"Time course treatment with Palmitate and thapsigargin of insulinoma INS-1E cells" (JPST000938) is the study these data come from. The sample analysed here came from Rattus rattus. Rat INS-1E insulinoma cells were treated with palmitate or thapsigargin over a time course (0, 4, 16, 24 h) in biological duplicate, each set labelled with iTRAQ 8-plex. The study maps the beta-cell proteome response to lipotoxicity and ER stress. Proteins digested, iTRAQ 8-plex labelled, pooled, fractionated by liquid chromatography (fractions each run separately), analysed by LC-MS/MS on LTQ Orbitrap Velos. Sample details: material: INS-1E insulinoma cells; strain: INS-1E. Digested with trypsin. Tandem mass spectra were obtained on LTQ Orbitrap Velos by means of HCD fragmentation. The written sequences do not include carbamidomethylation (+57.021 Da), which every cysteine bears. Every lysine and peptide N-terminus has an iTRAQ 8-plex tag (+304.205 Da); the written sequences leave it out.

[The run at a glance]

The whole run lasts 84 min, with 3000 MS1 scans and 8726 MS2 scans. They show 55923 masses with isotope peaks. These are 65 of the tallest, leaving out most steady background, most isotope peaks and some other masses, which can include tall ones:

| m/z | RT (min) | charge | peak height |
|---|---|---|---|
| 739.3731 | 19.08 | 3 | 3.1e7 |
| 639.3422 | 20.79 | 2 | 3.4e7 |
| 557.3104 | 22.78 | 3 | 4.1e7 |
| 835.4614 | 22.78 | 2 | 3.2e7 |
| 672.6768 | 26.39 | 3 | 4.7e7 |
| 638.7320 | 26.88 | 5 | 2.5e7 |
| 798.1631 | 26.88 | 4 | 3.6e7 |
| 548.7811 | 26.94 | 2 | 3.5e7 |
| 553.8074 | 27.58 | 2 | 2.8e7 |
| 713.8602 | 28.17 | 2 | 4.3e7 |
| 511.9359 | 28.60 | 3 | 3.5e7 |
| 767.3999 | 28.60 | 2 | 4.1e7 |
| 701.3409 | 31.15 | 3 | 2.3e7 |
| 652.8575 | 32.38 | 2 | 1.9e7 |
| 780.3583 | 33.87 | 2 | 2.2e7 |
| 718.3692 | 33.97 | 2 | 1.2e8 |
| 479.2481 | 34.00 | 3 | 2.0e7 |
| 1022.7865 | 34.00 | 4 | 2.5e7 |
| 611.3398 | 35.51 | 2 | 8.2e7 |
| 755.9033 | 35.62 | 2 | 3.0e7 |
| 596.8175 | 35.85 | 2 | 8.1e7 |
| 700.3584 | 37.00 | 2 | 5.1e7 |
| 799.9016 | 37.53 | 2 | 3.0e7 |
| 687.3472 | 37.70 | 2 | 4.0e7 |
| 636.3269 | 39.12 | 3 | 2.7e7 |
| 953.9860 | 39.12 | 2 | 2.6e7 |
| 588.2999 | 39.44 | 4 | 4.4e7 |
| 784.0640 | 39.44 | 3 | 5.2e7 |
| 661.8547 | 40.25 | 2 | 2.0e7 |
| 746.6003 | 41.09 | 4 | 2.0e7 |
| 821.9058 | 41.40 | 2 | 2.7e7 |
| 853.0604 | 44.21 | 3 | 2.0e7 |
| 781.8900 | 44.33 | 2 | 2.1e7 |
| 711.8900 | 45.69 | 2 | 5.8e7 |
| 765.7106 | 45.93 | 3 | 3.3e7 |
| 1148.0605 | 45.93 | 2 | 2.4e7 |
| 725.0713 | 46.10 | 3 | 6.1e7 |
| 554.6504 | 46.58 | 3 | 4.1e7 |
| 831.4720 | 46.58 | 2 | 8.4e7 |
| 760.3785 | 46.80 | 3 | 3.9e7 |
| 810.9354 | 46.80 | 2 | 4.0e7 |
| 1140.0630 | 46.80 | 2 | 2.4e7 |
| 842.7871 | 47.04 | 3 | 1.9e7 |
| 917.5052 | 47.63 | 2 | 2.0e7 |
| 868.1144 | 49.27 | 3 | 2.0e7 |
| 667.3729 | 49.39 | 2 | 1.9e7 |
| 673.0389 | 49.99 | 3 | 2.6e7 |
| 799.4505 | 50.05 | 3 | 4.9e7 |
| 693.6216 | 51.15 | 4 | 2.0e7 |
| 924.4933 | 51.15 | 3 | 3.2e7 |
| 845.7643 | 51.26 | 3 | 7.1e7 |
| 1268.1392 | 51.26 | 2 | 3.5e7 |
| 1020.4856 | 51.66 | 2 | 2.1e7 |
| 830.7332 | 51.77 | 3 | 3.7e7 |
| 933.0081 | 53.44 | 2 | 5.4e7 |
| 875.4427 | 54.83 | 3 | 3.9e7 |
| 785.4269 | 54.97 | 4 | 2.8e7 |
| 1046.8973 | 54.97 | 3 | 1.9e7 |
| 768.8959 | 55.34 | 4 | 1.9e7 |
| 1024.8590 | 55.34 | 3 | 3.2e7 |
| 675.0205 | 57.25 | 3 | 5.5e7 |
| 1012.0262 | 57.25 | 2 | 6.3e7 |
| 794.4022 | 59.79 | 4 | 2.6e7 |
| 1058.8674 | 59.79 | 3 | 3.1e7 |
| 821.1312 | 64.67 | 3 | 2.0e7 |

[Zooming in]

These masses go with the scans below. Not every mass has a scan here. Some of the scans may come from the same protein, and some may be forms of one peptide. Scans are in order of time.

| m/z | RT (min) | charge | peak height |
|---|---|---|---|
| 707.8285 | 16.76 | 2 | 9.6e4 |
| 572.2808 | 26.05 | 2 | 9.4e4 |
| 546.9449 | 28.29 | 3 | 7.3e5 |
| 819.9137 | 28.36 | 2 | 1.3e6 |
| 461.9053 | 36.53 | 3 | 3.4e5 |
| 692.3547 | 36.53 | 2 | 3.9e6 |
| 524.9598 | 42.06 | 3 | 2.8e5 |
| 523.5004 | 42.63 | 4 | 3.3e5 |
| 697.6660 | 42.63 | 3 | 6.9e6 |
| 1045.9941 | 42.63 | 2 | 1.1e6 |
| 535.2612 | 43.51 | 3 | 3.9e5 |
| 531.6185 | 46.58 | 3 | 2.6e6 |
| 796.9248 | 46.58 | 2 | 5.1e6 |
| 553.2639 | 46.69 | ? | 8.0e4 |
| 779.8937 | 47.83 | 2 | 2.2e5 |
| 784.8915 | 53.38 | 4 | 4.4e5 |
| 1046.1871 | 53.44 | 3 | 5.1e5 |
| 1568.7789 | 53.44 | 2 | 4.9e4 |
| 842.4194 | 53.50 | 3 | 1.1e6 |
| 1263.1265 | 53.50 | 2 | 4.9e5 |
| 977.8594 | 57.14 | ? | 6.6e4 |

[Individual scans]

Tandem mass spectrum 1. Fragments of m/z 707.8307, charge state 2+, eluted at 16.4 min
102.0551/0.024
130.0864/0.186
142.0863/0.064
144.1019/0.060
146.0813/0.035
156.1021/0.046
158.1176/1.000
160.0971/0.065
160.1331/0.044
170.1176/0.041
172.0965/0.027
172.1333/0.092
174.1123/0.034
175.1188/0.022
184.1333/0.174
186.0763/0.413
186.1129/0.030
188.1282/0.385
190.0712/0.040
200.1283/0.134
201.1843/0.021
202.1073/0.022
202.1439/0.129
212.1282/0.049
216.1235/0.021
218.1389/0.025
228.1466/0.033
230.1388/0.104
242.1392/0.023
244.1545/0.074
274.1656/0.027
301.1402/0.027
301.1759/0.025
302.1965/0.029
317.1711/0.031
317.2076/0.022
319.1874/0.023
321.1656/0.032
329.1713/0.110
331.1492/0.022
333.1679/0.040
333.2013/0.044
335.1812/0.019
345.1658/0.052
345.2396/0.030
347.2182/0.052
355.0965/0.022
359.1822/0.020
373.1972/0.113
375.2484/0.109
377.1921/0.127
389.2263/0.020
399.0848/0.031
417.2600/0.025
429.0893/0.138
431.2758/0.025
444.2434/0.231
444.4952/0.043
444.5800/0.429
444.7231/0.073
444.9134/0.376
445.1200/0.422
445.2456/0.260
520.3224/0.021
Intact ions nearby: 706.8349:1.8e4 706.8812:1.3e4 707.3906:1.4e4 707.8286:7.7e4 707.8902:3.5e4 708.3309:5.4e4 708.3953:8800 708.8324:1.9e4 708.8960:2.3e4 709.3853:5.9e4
Peptide call: no peptide assigned

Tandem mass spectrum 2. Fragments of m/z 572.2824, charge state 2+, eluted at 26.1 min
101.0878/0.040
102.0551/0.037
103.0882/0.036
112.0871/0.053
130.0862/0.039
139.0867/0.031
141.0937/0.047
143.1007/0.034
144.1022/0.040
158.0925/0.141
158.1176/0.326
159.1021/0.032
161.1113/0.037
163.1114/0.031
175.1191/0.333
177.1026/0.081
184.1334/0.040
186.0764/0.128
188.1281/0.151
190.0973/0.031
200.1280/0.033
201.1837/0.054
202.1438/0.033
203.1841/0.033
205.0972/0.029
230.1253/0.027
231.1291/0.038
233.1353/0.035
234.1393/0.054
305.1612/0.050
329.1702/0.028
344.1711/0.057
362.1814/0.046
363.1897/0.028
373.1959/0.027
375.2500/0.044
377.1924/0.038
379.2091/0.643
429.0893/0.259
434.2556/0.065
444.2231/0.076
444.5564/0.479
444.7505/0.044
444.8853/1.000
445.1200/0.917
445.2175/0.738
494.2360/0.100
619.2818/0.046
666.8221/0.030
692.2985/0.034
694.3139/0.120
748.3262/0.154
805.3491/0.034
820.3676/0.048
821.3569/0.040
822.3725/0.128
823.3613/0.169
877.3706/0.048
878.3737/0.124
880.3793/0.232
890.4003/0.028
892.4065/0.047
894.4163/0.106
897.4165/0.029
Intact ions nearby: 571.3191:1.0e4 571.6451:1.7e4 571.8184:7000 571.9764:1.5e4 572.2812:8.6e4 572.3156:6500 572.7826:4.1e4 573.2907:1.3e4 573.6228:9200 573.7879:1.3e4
Peptide call: none found

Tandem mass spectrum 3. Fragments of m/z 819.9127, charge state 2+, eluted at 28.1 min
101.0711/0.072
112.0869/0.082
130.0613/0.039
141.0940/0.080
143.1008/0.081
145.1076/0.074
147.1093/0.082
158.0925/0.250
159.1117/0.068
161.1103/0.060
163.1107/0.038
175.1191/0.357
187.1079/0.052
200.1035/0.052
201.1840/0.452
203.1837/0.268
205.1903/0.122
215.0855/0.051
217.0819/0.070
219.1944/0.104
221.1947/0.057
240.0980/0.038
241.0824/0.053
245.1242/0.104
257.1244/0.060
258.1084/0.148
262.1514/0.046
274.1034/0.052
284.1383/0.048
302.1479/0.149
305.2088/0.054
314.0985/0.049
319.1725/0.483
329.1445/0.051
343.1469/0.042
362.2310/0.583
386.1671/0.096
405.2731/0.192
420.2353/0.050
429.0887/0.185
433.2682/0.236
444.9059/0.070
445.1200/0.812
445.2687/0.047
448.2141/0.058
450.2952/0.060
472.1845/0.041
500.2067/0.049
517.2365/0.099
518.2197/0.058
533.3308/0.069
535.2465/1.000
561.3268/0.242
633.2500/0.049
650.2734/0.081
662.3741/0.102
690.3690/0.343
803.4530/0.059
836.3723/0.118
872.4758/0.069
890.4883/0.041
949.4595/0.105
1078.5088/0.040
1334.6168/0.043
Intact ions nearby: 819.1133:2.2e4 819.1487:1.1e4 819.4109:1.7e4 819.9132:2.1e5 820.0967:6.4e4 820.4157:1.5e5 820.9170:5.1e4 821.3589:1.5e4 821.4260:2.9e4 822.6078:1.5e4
Peptide call: GAQEISVDSEGSR [very high, 99%]
Assigned peaks: y1 at 175.1191, y2 at 262.1514, y3 at 319.1725, y4 at 448.2141, y5 at 535.2465, y6 at 650.2734, y8 at 836.3723, y9 at 949.4595, y10 at 1078.5088, b1 at 362.2310, b2 at 433.2682, b3 at 561.3268, b4 at 690.3690, b5 at 803.4530, b6 at 890.4883, y1-NH3 at 158.0925, y2-NH3 at 245.1242, y3-NH3 at 302.1479, y5-H2O at 517.2365, y5-NH3 at 518.2197, y6-NH3 at 633.2500, b6-H2O at 872.4758, a2 at 405.2731, a3 at 533.3308, a4 at 662.3741, internal SV-CO at 159.1117, internal SV at 187.1079, internal AQ at 200.1035, internal SE at 217.0819, internal QE-H2O at 240.0980, internal QE at 258.1084, internal SEG at 274.1034, internal AQE at 329.1445, imm(Q) at 101.0711, imm(R-NH3) at 112.0869, tag ion at 305.2088

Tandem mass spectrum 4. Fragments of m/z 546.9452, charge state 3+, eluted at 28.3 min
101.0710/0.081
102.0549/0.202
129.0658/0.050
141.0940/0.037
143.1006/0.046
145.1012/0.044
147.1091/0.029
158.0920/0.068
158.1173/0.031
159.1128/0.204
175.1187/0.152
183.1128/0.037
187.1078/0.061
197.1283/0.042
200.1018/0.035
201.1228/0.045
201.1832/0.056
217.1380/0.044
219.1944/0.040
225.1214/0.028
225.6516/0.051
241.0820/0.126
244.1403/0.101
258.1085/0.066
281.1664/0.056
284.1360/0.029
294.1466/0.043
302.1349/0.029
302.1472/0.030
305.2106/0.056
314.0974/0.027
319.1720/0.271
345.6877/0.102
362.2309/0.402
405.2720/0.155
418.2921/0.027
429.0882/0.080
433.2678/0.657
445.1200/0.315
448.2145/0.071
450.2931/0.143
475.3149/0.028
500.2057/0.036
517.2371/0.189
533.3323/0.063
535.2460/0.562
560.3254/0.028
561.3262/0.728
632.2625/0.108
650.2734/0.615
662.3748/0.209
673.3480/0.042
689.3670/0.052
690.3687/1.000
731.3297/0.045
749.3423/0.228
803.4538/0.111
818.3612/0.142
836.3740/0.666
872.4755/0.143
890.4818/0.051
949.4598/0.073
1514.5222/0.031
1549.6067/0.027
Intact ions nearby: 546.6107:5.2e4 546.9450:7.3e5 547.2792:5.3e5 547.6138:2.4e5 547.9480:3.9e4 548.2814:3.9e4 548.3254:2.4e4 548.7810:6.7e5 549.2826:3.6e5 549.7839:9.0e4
The same neutral mass as scan 3, at another charge and at about the same time. Recurring here: scan 3's b6, y1, y3, y4, y5, y6, y8 and y9.
Peptide call: GAQEISVDSEGSR [very high, 99%]
Assigned peaks: y1 at 175.1187, y3 at 319.1720, y4 at 448.2145, y5 at 535.2460, y6 at 650.2734, y7 at 749.3423, y8 at 836.3740, y9 at 949.4598, b1 at 362.2309, b2 at 433.2678, b3 at 561.3262, b4 at 690.3687, b5 at 803.4538, b6 at 890.4818, y1-NH3 at 158.0920, y2-H2O at 244.1403, y3-NH3 at 302.1472, y5-H2O at 517.2371, y6-H2O at 632.2625, y7-H2O at 731.3297, y8-H2O at 818.3612, b4-NH3 at 673.3480, b6-H2O at 872.4755, a2 at 405.2720, a3 at 533.3323, a4 at 662.3748, internal SV-CO at 159.1128, internal IS-H2O at 183.1128, internal SV at 187.1078, internal AQ at 200.1018, internal IS at 201.1228, internal QE at 258.1085, internal SVD at 302.1349, imm(Q) at 101.0710, imm(E) at 102.0549, tag ion at 305.2106

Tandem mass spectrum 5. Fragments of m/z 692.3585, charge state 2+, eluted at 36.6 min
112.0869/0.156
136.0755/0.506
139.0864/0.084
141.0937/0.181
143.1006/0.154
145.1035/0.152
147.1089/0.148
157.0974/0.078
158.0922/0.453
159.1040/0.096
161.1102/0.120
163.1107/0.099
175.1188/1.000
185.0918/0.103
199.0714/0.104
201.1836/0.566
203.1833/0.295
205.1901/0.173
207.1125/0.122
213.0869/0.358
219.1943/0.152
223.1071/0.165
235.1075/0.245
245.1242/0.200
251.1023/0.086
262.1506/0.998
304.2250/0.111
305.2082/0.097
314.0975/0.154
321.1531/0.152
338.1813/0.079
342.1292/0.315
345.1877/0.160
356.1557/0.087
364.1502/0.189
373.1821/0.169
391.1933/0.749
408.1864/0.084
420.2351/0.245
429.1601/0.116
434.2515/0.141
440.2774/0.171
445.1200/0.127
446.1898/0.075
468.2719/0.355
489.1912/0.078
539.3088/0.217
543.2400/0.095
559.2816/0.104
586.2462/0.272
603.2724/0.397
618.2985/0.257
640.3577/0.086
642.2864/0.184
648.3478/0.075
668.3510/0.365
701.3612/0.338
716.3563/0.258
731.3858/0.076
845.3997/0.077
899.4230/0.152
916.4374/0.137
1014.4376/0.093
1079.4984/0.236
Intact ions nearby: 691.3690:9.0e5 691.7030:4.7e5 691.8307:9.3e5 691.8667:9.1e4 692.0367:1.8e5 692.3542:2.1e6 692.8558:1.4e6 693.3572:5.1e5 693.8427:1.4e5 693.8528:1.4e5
Peptide call: YAEIPDESR [very high, 99%]
Assigned peaks: y1 at 175.1188, y2 at 262.1506, y3 at 391.1933, y5 at 603.2724, y6 at 716.3563, y7 at 845.3997, y8 at 916.4374, b1 at 468.2719, b2 at 539.3088, b3 at 668.3510, y1-NH3 at 158.0922, y2-NH3 at 245.1242, y3-H2O at 373.1821, y4-NH3 at 489.1912, y5-NH3 at 586.2462, a1 at 440.2774, a3 at 640.3577, internal PD-CO at 185.0918, internal PD at 213.0869, internal PDE at 342.1292, internal PDES at 429.1601, imm(R-NH3) at 112.0869, imm(Y) at 136.0755, tag ion at 305.2082

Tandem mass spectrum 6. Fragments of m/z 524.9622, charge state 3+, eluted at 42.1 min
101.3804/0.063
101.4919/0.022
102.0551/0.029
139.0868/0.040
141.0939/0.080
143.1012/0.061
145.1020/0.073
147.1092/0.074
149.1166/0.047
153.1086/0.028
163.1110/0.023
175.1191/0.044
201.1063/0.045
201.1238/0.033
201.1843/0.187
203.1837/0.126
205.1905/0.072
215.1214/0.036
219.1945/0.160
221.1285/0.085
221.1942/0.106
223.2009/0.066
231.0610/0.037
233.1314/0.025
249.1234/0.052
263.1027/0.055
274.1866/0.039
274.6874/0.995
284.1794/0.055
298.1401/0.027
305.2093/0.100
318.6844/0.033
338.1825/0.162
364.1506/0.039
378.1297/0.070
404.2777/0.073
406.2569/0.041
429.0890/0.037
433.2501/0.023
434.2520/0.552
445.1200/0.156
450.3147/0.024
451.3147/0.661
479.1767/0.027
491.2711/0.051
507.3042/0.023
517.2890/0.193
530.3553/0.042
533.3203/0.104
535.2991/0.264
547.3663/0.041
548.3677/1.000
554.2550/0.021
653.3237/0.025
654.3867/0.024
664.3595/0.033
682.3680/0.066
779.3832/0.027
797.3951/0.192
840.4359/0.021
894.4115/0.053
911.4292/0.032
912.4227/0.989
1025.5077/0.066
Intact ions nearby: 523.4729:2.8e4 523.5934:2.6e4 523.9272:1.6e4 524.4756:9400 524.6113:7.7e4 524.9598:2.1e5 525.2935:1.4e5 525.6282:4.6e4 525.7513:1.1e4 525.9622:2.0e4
Peptide call: ETFDDLPK [high, 95%]
Assigned peaks: y1 at 451.3147, y2 at 548.3677, y2^2 at 274.6874, b1 at 434.2520, b2 at 535.2991, b3 at 682.3680, b4 at 797.3951, b5 at 912.4227, b6 at 1025.5077, y2-H2O at 530.3553, b2-H2O at 517.2890, b3-H2O at 664.3595, b4-H2O at 779.3832, b5-H2O at 894.4115, a1 at 406.2569, a2 at 507.3042, internal TF-CO at 221.1285, internal DD at 231.0610, internal TF at 249.1234, internal FD at 263.1027, internal TFD at 364.1506, internal FDD at 378.1297, internal TFDD at 479.1767, imm(E) at 102.0551, tag ion at 305.2093

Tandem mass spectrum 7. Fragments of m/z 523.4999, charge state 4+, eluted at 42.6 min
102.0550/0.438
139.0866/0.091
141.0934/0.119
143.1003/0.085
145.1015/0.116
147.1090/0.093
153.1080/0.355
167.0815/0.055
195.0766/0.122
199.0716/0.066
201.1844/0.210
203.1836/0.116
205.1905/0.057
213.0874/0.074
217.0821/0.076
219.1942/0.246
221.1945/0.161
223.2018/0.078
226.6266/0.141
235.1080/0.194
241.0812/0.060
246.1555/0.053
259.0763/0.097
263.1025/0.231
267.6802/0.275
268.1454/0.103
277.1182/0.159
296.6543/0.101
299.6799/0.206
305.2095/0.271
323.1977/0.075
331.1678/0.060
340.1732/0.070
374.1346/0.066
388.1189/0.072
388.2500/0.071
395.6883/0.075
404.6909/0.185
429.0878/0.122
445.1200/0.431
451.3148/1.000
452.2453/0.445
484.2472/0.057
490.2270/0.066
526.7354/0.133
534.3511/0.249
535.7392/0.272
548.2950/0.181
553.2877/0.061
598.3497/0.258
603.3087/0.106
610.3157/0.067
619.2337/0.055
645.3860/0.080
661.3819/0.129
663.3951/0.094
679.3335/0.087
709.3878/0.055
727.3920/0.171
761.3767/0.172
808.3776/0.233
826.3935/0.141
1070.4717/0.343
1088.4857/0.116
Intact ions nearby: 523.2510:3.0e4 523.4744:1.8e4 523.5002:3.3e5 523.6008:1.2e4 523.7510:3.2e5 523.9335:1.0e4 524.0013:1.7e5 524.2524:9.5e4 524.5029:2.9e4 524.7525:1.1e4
Peptide call: M[+15.9949]TGSEFDFEEM[+15.9949]K [very high, 99%]
Assigned peaks: y1 at 451.3148, y2 at 598.3497, y2^2 at 299.6799, y3 at 727.3920, b1 at 452.2453, b2 at 553.2877, b3 at 610.3157, b5 at 826.3935, b7 at 1088.4857, y2-CH4SO at 534.3511, y2-CH4SO^2 at 267.6802, y3-CH4SO at 663.3951, y3-H2O at 709.3878, b4-H2O at 679.3335, b5-H2O at 808.3776, b7-H2O at 1070.4717, imm(E) at 102.0550, tag ion at 305.2095

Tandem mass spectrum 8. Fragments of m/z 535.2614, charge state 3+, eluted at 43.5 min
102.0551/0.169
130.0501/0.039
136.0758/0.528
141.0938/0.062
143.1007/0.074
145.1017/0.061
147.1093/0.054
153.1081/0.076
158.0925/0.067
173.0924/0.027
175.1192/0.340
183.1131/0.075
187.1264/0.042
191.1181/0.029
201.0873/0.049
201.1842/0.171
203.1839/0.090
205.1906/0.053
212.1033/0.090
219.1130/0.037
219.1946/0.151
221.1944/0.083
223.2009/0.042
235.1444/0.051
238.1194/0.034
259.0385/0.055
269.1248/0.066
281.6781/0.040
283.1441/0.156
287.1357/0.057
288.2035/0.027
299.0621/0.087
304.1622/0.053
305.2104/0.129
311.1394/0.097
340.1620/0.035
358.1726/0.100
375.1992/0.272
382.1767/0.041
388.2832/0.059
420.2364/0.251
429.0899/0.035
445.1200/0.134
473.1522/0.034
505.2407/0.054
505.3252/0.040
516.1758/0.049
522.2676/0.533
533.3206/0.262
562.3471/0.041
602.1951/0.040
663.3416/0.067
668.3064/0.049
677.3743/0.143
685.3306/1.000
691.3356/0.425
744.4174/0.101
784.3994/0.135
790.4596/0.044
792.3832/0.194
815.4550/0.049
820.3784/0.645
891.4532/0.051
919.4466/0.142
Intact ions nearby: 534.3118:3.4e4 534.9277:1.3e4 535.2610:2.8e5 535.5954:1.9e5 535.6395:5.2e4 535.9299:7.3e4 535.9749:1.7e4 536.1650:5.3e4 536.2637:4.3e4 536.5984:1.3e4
Peptide call: unidentified

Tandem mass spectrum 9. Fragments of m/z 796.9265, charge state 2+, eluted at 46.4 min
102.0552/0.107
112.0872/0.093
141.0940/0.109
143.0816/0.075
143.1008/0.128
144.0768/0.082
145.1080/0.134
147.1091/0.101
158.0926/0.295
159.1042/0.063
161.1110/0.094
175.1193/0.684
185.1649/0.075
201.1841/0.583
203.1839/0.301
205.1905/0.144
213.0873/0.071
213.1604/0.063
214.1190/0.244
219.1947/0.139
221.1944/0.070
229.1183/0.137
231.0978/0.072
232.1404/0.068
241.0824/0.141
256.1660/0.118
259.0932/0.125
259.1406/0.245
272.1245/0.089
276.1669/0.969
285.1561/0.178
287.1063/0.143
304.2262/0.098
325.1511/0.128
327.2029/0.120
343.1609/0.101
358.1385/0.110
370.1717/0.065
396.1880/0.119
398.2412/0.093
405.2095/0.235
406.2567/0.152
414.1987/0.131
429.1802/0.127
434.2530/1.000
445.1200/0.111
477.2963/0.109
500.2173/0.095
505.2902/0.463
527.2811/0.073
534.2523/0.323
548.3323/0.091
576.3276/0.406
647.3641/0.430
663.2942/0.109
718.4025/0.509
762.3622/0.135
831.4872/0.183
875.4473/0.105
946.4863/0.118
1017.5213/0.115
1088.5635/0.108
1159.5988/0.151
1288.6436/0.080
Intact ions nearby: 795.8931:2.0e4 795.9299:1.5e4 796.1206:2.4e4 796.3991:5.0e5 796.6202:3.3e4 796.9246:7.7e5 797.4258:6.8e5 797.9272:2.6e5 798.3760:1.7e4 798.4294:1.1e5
Peptide call: EAAAALVEEETR [very high, 99%]
Assigned peaks: y1 at 175.1193, y2 at 276.1669, y3 at 405.2095, y4 at 534.2523, y5 at 663.2942, y6 at 762.3622, y7 at 875.4473, y8 at 946.4863, y9 at 1017.5213, y10 at 1088.5635, y11 at 1159.5988, b1 at 434.2530, b2 at 505.2902, b3 at 576.3276, b4 at 647.3641, b5 at 718.4025, b6 at 831.4872, y1-NH3 at 158.0926, y2-NH3 at 259.1406, a1 at 406.2567, a2 at 477.2963, a3 at 548.3323, internal AA at 143.0816, internal LV-CO at 185.1649, internal ET-H2O at 213.0873, internal LV at 213.1604, internal AAA at 214.1190, internal VE at 229.1183, internal ET at 231.0978, internal EE-H2O at 241.0824, internal AAL at 256.1660, internal EE at 259.0932, internal AAAA at 285.1561, internal AAAL at 327.2029, imm(E) at 102.0552, imm(R-NH3) at 112.0872

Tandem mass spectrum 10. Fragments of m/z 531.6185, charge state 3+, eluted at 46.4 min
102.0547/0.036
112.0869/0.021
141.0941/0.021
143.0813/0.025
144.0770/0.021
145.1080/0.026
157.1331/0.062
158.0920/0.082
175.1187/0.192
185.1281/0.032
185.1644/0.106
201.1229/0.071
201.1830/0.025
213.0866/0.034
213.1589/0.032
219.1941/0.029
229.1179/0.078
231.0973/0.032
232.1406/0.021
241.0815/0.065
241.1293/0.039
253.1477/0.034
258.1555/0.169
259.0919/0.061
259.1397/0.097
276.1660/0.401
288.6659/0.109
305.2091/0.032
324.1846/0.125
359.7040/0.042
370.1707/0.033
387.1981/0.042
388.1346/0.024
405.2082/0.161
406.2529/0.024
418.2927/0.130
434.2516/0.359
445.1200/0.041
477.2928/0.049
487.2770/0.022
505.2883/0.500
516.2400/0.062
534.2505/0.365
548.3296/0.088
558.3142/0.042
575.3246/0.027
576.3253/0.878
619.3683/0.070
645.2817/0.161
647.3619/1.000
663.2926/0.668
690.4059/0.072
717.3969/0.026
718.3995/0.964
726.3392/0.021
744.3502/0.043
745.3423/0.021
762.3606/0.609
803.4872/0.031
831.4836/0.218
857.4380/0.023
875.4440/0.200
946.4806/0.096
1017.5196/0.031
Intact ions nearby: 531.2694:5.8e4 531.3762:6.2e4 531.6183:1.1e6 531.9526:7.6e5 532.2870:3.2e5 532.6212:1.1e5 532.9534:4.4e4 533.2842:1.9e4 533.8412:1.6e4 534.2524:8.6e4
Same neutral mass as scan 9, in a different charge state and at about the same time. Shared peaks include scan 9's y2, y3, y4, y5, y6, y7, y8 and y9.
Peptide call: EAAAALVEEETR [very high, 99%]
Assigned peaks: y1 at 175.1187, y2 at 276.1660, y3 at 405.2082, y4 at 534.2505, y5 at 663.2926, y6 at 762.3606, y7 at 875.4440, y8 at 946.4806, y9 at 1017.5196, b1 at 434.2516, b2 at 505.2883, b3 at 576.3253, b4 at 647.3619, b5 at 718.3995, b6 at 831.4836, y1-NH3 at 158.0920, y2-H2O at 258.1555, y2-NH3 at 259.1397, y3-H2O at 387.1981, y4-H2O at 516.2400, y5-H2O at 645.2817, y6-H2O at 744.3502, y7-H2O at 857.4380, b2-H2O at 487.2770, b3-H2O at 558.3142, a2 at 477.2928, a3 at 548.3296, a4 at 619.3683, a5 at 690.4059, a6 at 803.4872, internal AA at 143.0813, internal AL-CO at 157.1331, internal AL at 185.1281, internal LV-CO at 185.1644, internal VE-CO at 201.1229, internal ET-H2O at 213.0866, internal LV at 213.1589, internal VE at 229.1179, internal ET at 231.0973, internal EE-H2O at 241.0815, internal EE at 259.0919, internal EEE at 388.1346, imm(E) at 102.0547, imm(R-NH3) at 112.0869, tag ion at 305.2091, y6-H2O isotope at 745.3423

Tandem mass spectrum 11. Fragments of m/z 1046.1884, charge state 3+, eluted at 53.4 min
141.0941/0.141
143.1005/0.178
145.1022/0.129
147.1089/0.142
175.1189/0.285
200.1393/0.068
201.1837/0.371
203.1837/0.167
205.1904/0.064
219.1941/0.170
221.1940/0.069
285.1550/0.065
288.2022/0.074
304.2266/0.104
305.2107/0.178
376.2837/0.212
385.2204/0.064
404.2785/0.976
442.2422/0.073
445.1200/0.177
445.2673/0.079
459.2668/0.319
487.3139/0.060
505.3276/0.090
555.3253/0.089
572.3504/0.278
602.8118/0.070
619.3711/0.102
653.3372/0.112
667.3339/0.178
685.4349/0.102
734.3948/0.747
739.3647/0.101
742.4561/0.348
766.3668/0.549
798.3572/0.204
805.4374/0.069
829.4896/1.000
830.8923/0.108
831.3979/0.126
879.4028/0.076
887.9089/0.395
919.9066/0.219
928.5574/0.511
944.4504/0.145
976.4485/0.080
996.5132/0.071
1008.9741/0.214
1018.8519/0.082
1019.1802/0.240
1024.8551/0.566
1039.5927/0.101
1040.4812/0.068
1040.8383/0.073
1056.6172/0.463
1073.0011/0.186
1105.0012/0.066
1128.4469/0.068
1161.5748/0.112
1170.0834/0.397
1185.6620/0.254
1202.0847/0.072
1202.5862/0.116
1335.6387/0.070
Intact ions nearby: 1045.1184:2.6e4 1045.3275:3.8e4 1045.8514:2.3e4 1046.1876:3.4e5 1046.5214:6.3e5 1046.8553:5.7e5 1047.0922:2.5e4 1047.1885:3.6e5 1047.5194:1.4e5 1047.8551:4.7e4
Peptide call: VTNDARENEM[+15.9949]DENLEQVSGIIGNLR [very high, 99%]
Assigned peaks: y1 at 175.1189, y2 at 288.2022, y4 at 459.2668, y5 at 572.3504, y6 at 685.4349, y7 at 742.4561, y8 at 829.4896, y9 at 928.5574, y10 at 1056.6172, y11 at 1185.6620, y21^2 at 1202.0847, b1 at 404.2785, b2 at 505.3276, b3 at 619.3711, b4 at 734.3948, b5 at 805.4374, b8^2 at 602.8118, b9^2 at 667.3339, b11^2 at 798.3572, b13^2 at 919.9066, b14^2 at 976.4485, b16^2 at 1105.0012, y3-NH3 at 385.2204, y4-NH3 at 442.2422, y5-NH3 at 555.3253, y10-NH3 at 1039.5927, y21-CH4SO^2 at 1170.0834, b2-H2O at 487.3139, a1 at 376.2837, prec-CH4SO^3 at 1024.8551, internal IGN at 285.1550, tag ion at 305.2107, y21^2 isotope at 1202.5862

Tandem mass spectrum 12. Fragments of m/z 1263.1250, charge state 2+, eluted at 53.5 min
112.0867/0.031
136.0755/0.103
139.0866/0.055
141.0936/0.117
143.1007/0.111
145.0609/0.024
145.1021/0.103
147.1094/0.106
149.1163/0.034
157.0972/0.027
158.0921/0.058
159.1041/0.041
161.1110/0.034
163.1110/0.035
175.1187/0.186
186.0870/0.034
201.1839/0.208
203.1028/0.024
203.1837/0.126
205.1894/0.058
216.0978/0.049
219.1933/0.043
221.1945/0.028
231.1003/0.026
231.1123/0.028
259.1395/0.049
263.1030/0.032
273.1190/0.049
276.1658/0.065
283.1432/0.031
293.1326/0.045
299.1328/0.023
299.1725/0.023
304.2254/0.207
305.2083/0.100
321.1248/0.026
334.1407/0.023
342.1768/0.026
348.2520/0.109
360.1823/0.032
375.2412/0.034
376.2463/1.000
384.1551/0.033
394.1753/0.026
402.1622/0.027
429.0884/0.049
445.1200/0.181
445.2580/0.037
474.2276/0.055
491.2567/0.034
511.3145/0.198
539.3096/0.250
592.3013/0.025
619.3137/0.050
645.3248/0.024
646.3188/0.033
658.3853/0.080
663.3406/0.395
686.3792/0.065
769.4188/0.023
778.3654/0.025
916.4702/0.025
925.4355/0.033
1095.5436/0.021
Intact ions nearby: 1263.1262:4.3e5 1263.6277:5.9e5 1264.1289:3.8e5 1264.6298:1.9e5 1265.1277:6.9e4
Peptide call: AYFTEESGQIAVFDATNTTR [very high, 99%]
Assigned peaks: y1 at 175.1187, y2 at 276.1658, y4 at 491.2567, y5 at 592.3013, y6 at 663.3406, y7 at 778.3654, y8 at 925.4355, y10 at 1095.5436, b1 at 376.2463, b2 at 539.3096, b3 at 686.3792, b5 at 916.4702, y1-NH3 at 158.0921, y2-NH3 at 259.1395, y4-NH3 at 474.2276, y6-H2O at 645.3248, y6-NH3 at 646.3188, b4-H2O at 769.4188, a1 at 348.2520, a2 at 511.3145, a3 at 658.3853, internal SG at 145.0609, internal GQ at 186.0870, internal TT at 203.1028, internal TN at 216.0978, internal TE at 231.1003, internal FD at 263.1030, internal SGQ at 273.1190, internal GQI at 299.1725, internal FDA at 334.1407, internal ESGQ at 402.1622, imm(R-NH3) at 112.0867, imm(Y) at 136.0755, tag ion at 305.2083

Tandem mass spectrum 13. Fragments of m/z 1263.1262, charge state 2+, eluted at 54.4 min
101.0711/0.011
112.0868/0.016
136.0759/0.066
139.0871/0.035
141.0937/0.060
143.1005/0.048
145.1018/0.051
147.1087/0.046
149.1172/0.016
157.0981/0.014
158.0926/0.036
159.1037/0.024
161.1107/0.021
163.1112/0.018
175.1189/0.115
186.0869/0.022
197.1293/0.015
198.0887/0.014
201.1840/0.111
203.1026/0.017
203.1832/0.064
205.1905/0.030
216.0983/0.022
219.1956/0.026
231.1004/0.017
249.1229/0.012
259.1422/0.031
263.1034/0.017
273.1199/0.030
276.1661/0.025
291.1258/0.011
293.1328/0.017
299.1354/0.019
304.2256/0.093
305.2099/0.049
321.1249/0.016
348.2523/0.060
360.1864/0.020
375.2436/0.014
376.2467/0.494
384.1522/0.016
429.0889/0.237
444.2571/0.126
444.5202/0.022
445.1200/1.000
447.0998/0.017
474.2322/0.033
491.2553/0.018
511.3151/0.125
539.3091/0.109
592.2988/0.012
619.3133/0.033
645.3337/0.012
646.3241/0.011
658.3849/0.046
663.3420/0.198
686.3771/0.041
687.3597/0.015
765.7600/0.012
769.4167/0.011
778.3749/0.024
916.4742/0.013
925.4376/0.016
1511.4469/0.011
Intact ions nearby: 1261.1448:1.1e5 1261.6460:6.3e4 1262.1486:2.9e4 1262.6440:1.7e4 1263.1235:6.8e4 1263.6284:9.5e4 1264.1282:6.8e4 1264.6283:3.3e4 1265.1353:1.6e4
Same precursor as scan 12. The peaks in common include scan 12's b5, y1, y2, y4, y5, y6, y7 and y8.
Peptide call: AYFTEESGQIAVFDATNTTR [very high, 99%]
Assigned peaks: y1 at 175.1189, y2 at 276.1661, y4 at 491.2553, y5 at 592.2988, y6 at 663.3420, y7 at 778.3749, y8 at 925.4376, b1 at 376.2467, b2 at 539.3091, b3 at 686.3771, b5 at 916.4742, y1-NH3 at 158.0926, y2-NH3 at 259.1422, y3-NH3 at 360.1864, y4-NH3 at 474.2322, y6-H2O at 645.3337, y6-NH3 at 646.3241, b4-H2O at 769.4167, a1 at 348.2523, a2 at 511.3151, a3 at 658.3849, internal SGQ at 273.1199, imm(Q) at 101.0711, imm(R-NH3) at 112.0868, imm(Y) at 136.0759, tag ion at 305.2099

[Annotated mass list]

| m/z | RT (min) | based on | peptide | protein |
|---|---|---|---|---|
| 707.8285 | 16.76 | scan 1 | unassigned | - |
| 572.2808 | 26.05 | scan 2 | unassigned | - |
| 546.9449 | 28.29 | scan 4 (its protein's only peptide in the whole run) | GAQEISVDSEGSR | Bod1l1 (rests on one peptide) |
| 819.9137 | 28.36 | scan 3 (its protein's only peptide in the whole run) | GAQEISVDSEGSR | Bod1l1 (rests on one peptide) |
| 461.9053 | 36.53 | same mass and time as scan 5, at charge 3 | YAEIPDESR | Dock11 |
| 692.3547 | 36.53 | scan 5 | YAEIPDESR | Dock11 |
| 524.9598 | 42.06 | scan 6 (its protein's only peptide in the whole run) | ETFDDLPK | Rab12 (rests on one peptide) |
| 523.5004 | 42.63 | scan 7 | M[+15.9949]TGSEFDFEEM[+15.9949]K | Gdi2 |
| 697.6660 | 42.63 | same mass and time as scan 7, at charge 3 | M[+15.9949]TGSEFDFEEM[+15.9949]K | Gdi2 |
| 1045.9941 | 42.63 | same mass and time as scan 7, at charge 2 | M[+15.9949]TGSEFDFEEM[+15.9949]K | Gdi2 |
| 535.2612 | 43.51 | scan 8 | unassigned | - |
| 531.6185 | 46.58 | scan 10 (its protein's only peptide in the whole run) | EAAAALVEEETR | Bcas2 (rests on one peptide) |
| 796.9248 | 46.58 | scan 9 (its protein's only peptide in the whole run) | EAAAALVEEETR | Bcas2 (rests on one peptide) |
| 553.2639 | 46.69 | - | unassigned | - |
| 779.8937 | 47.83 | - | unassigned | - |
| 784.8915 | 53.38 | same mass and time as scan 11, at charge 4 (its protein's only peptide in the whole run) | VTNDARENEM[+15.9949]DENLEQVSGIIGNLR | Snap25 (rests on one peptide) |
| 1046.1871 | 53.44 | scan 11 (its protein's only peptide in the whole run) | VTNDARENEM[+15.9949]DENLEQVSGIIGNLR | Snap25 (rests on one peptide) |
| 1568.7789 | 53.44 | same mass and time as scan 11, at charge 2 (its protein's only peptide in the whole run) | VTNDARENEM[+15.9949]DENLEQVSGIIGNLR | Snap25 (rests on one peptide) |
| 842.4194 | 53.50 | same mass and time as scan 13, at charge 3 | AYFTEESGQIAVFDATNTTR | Pfkfb2 |
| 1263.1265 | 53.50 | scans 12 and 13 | AYFTEESGQIAVFDATNTTR | Pfkfb2 |
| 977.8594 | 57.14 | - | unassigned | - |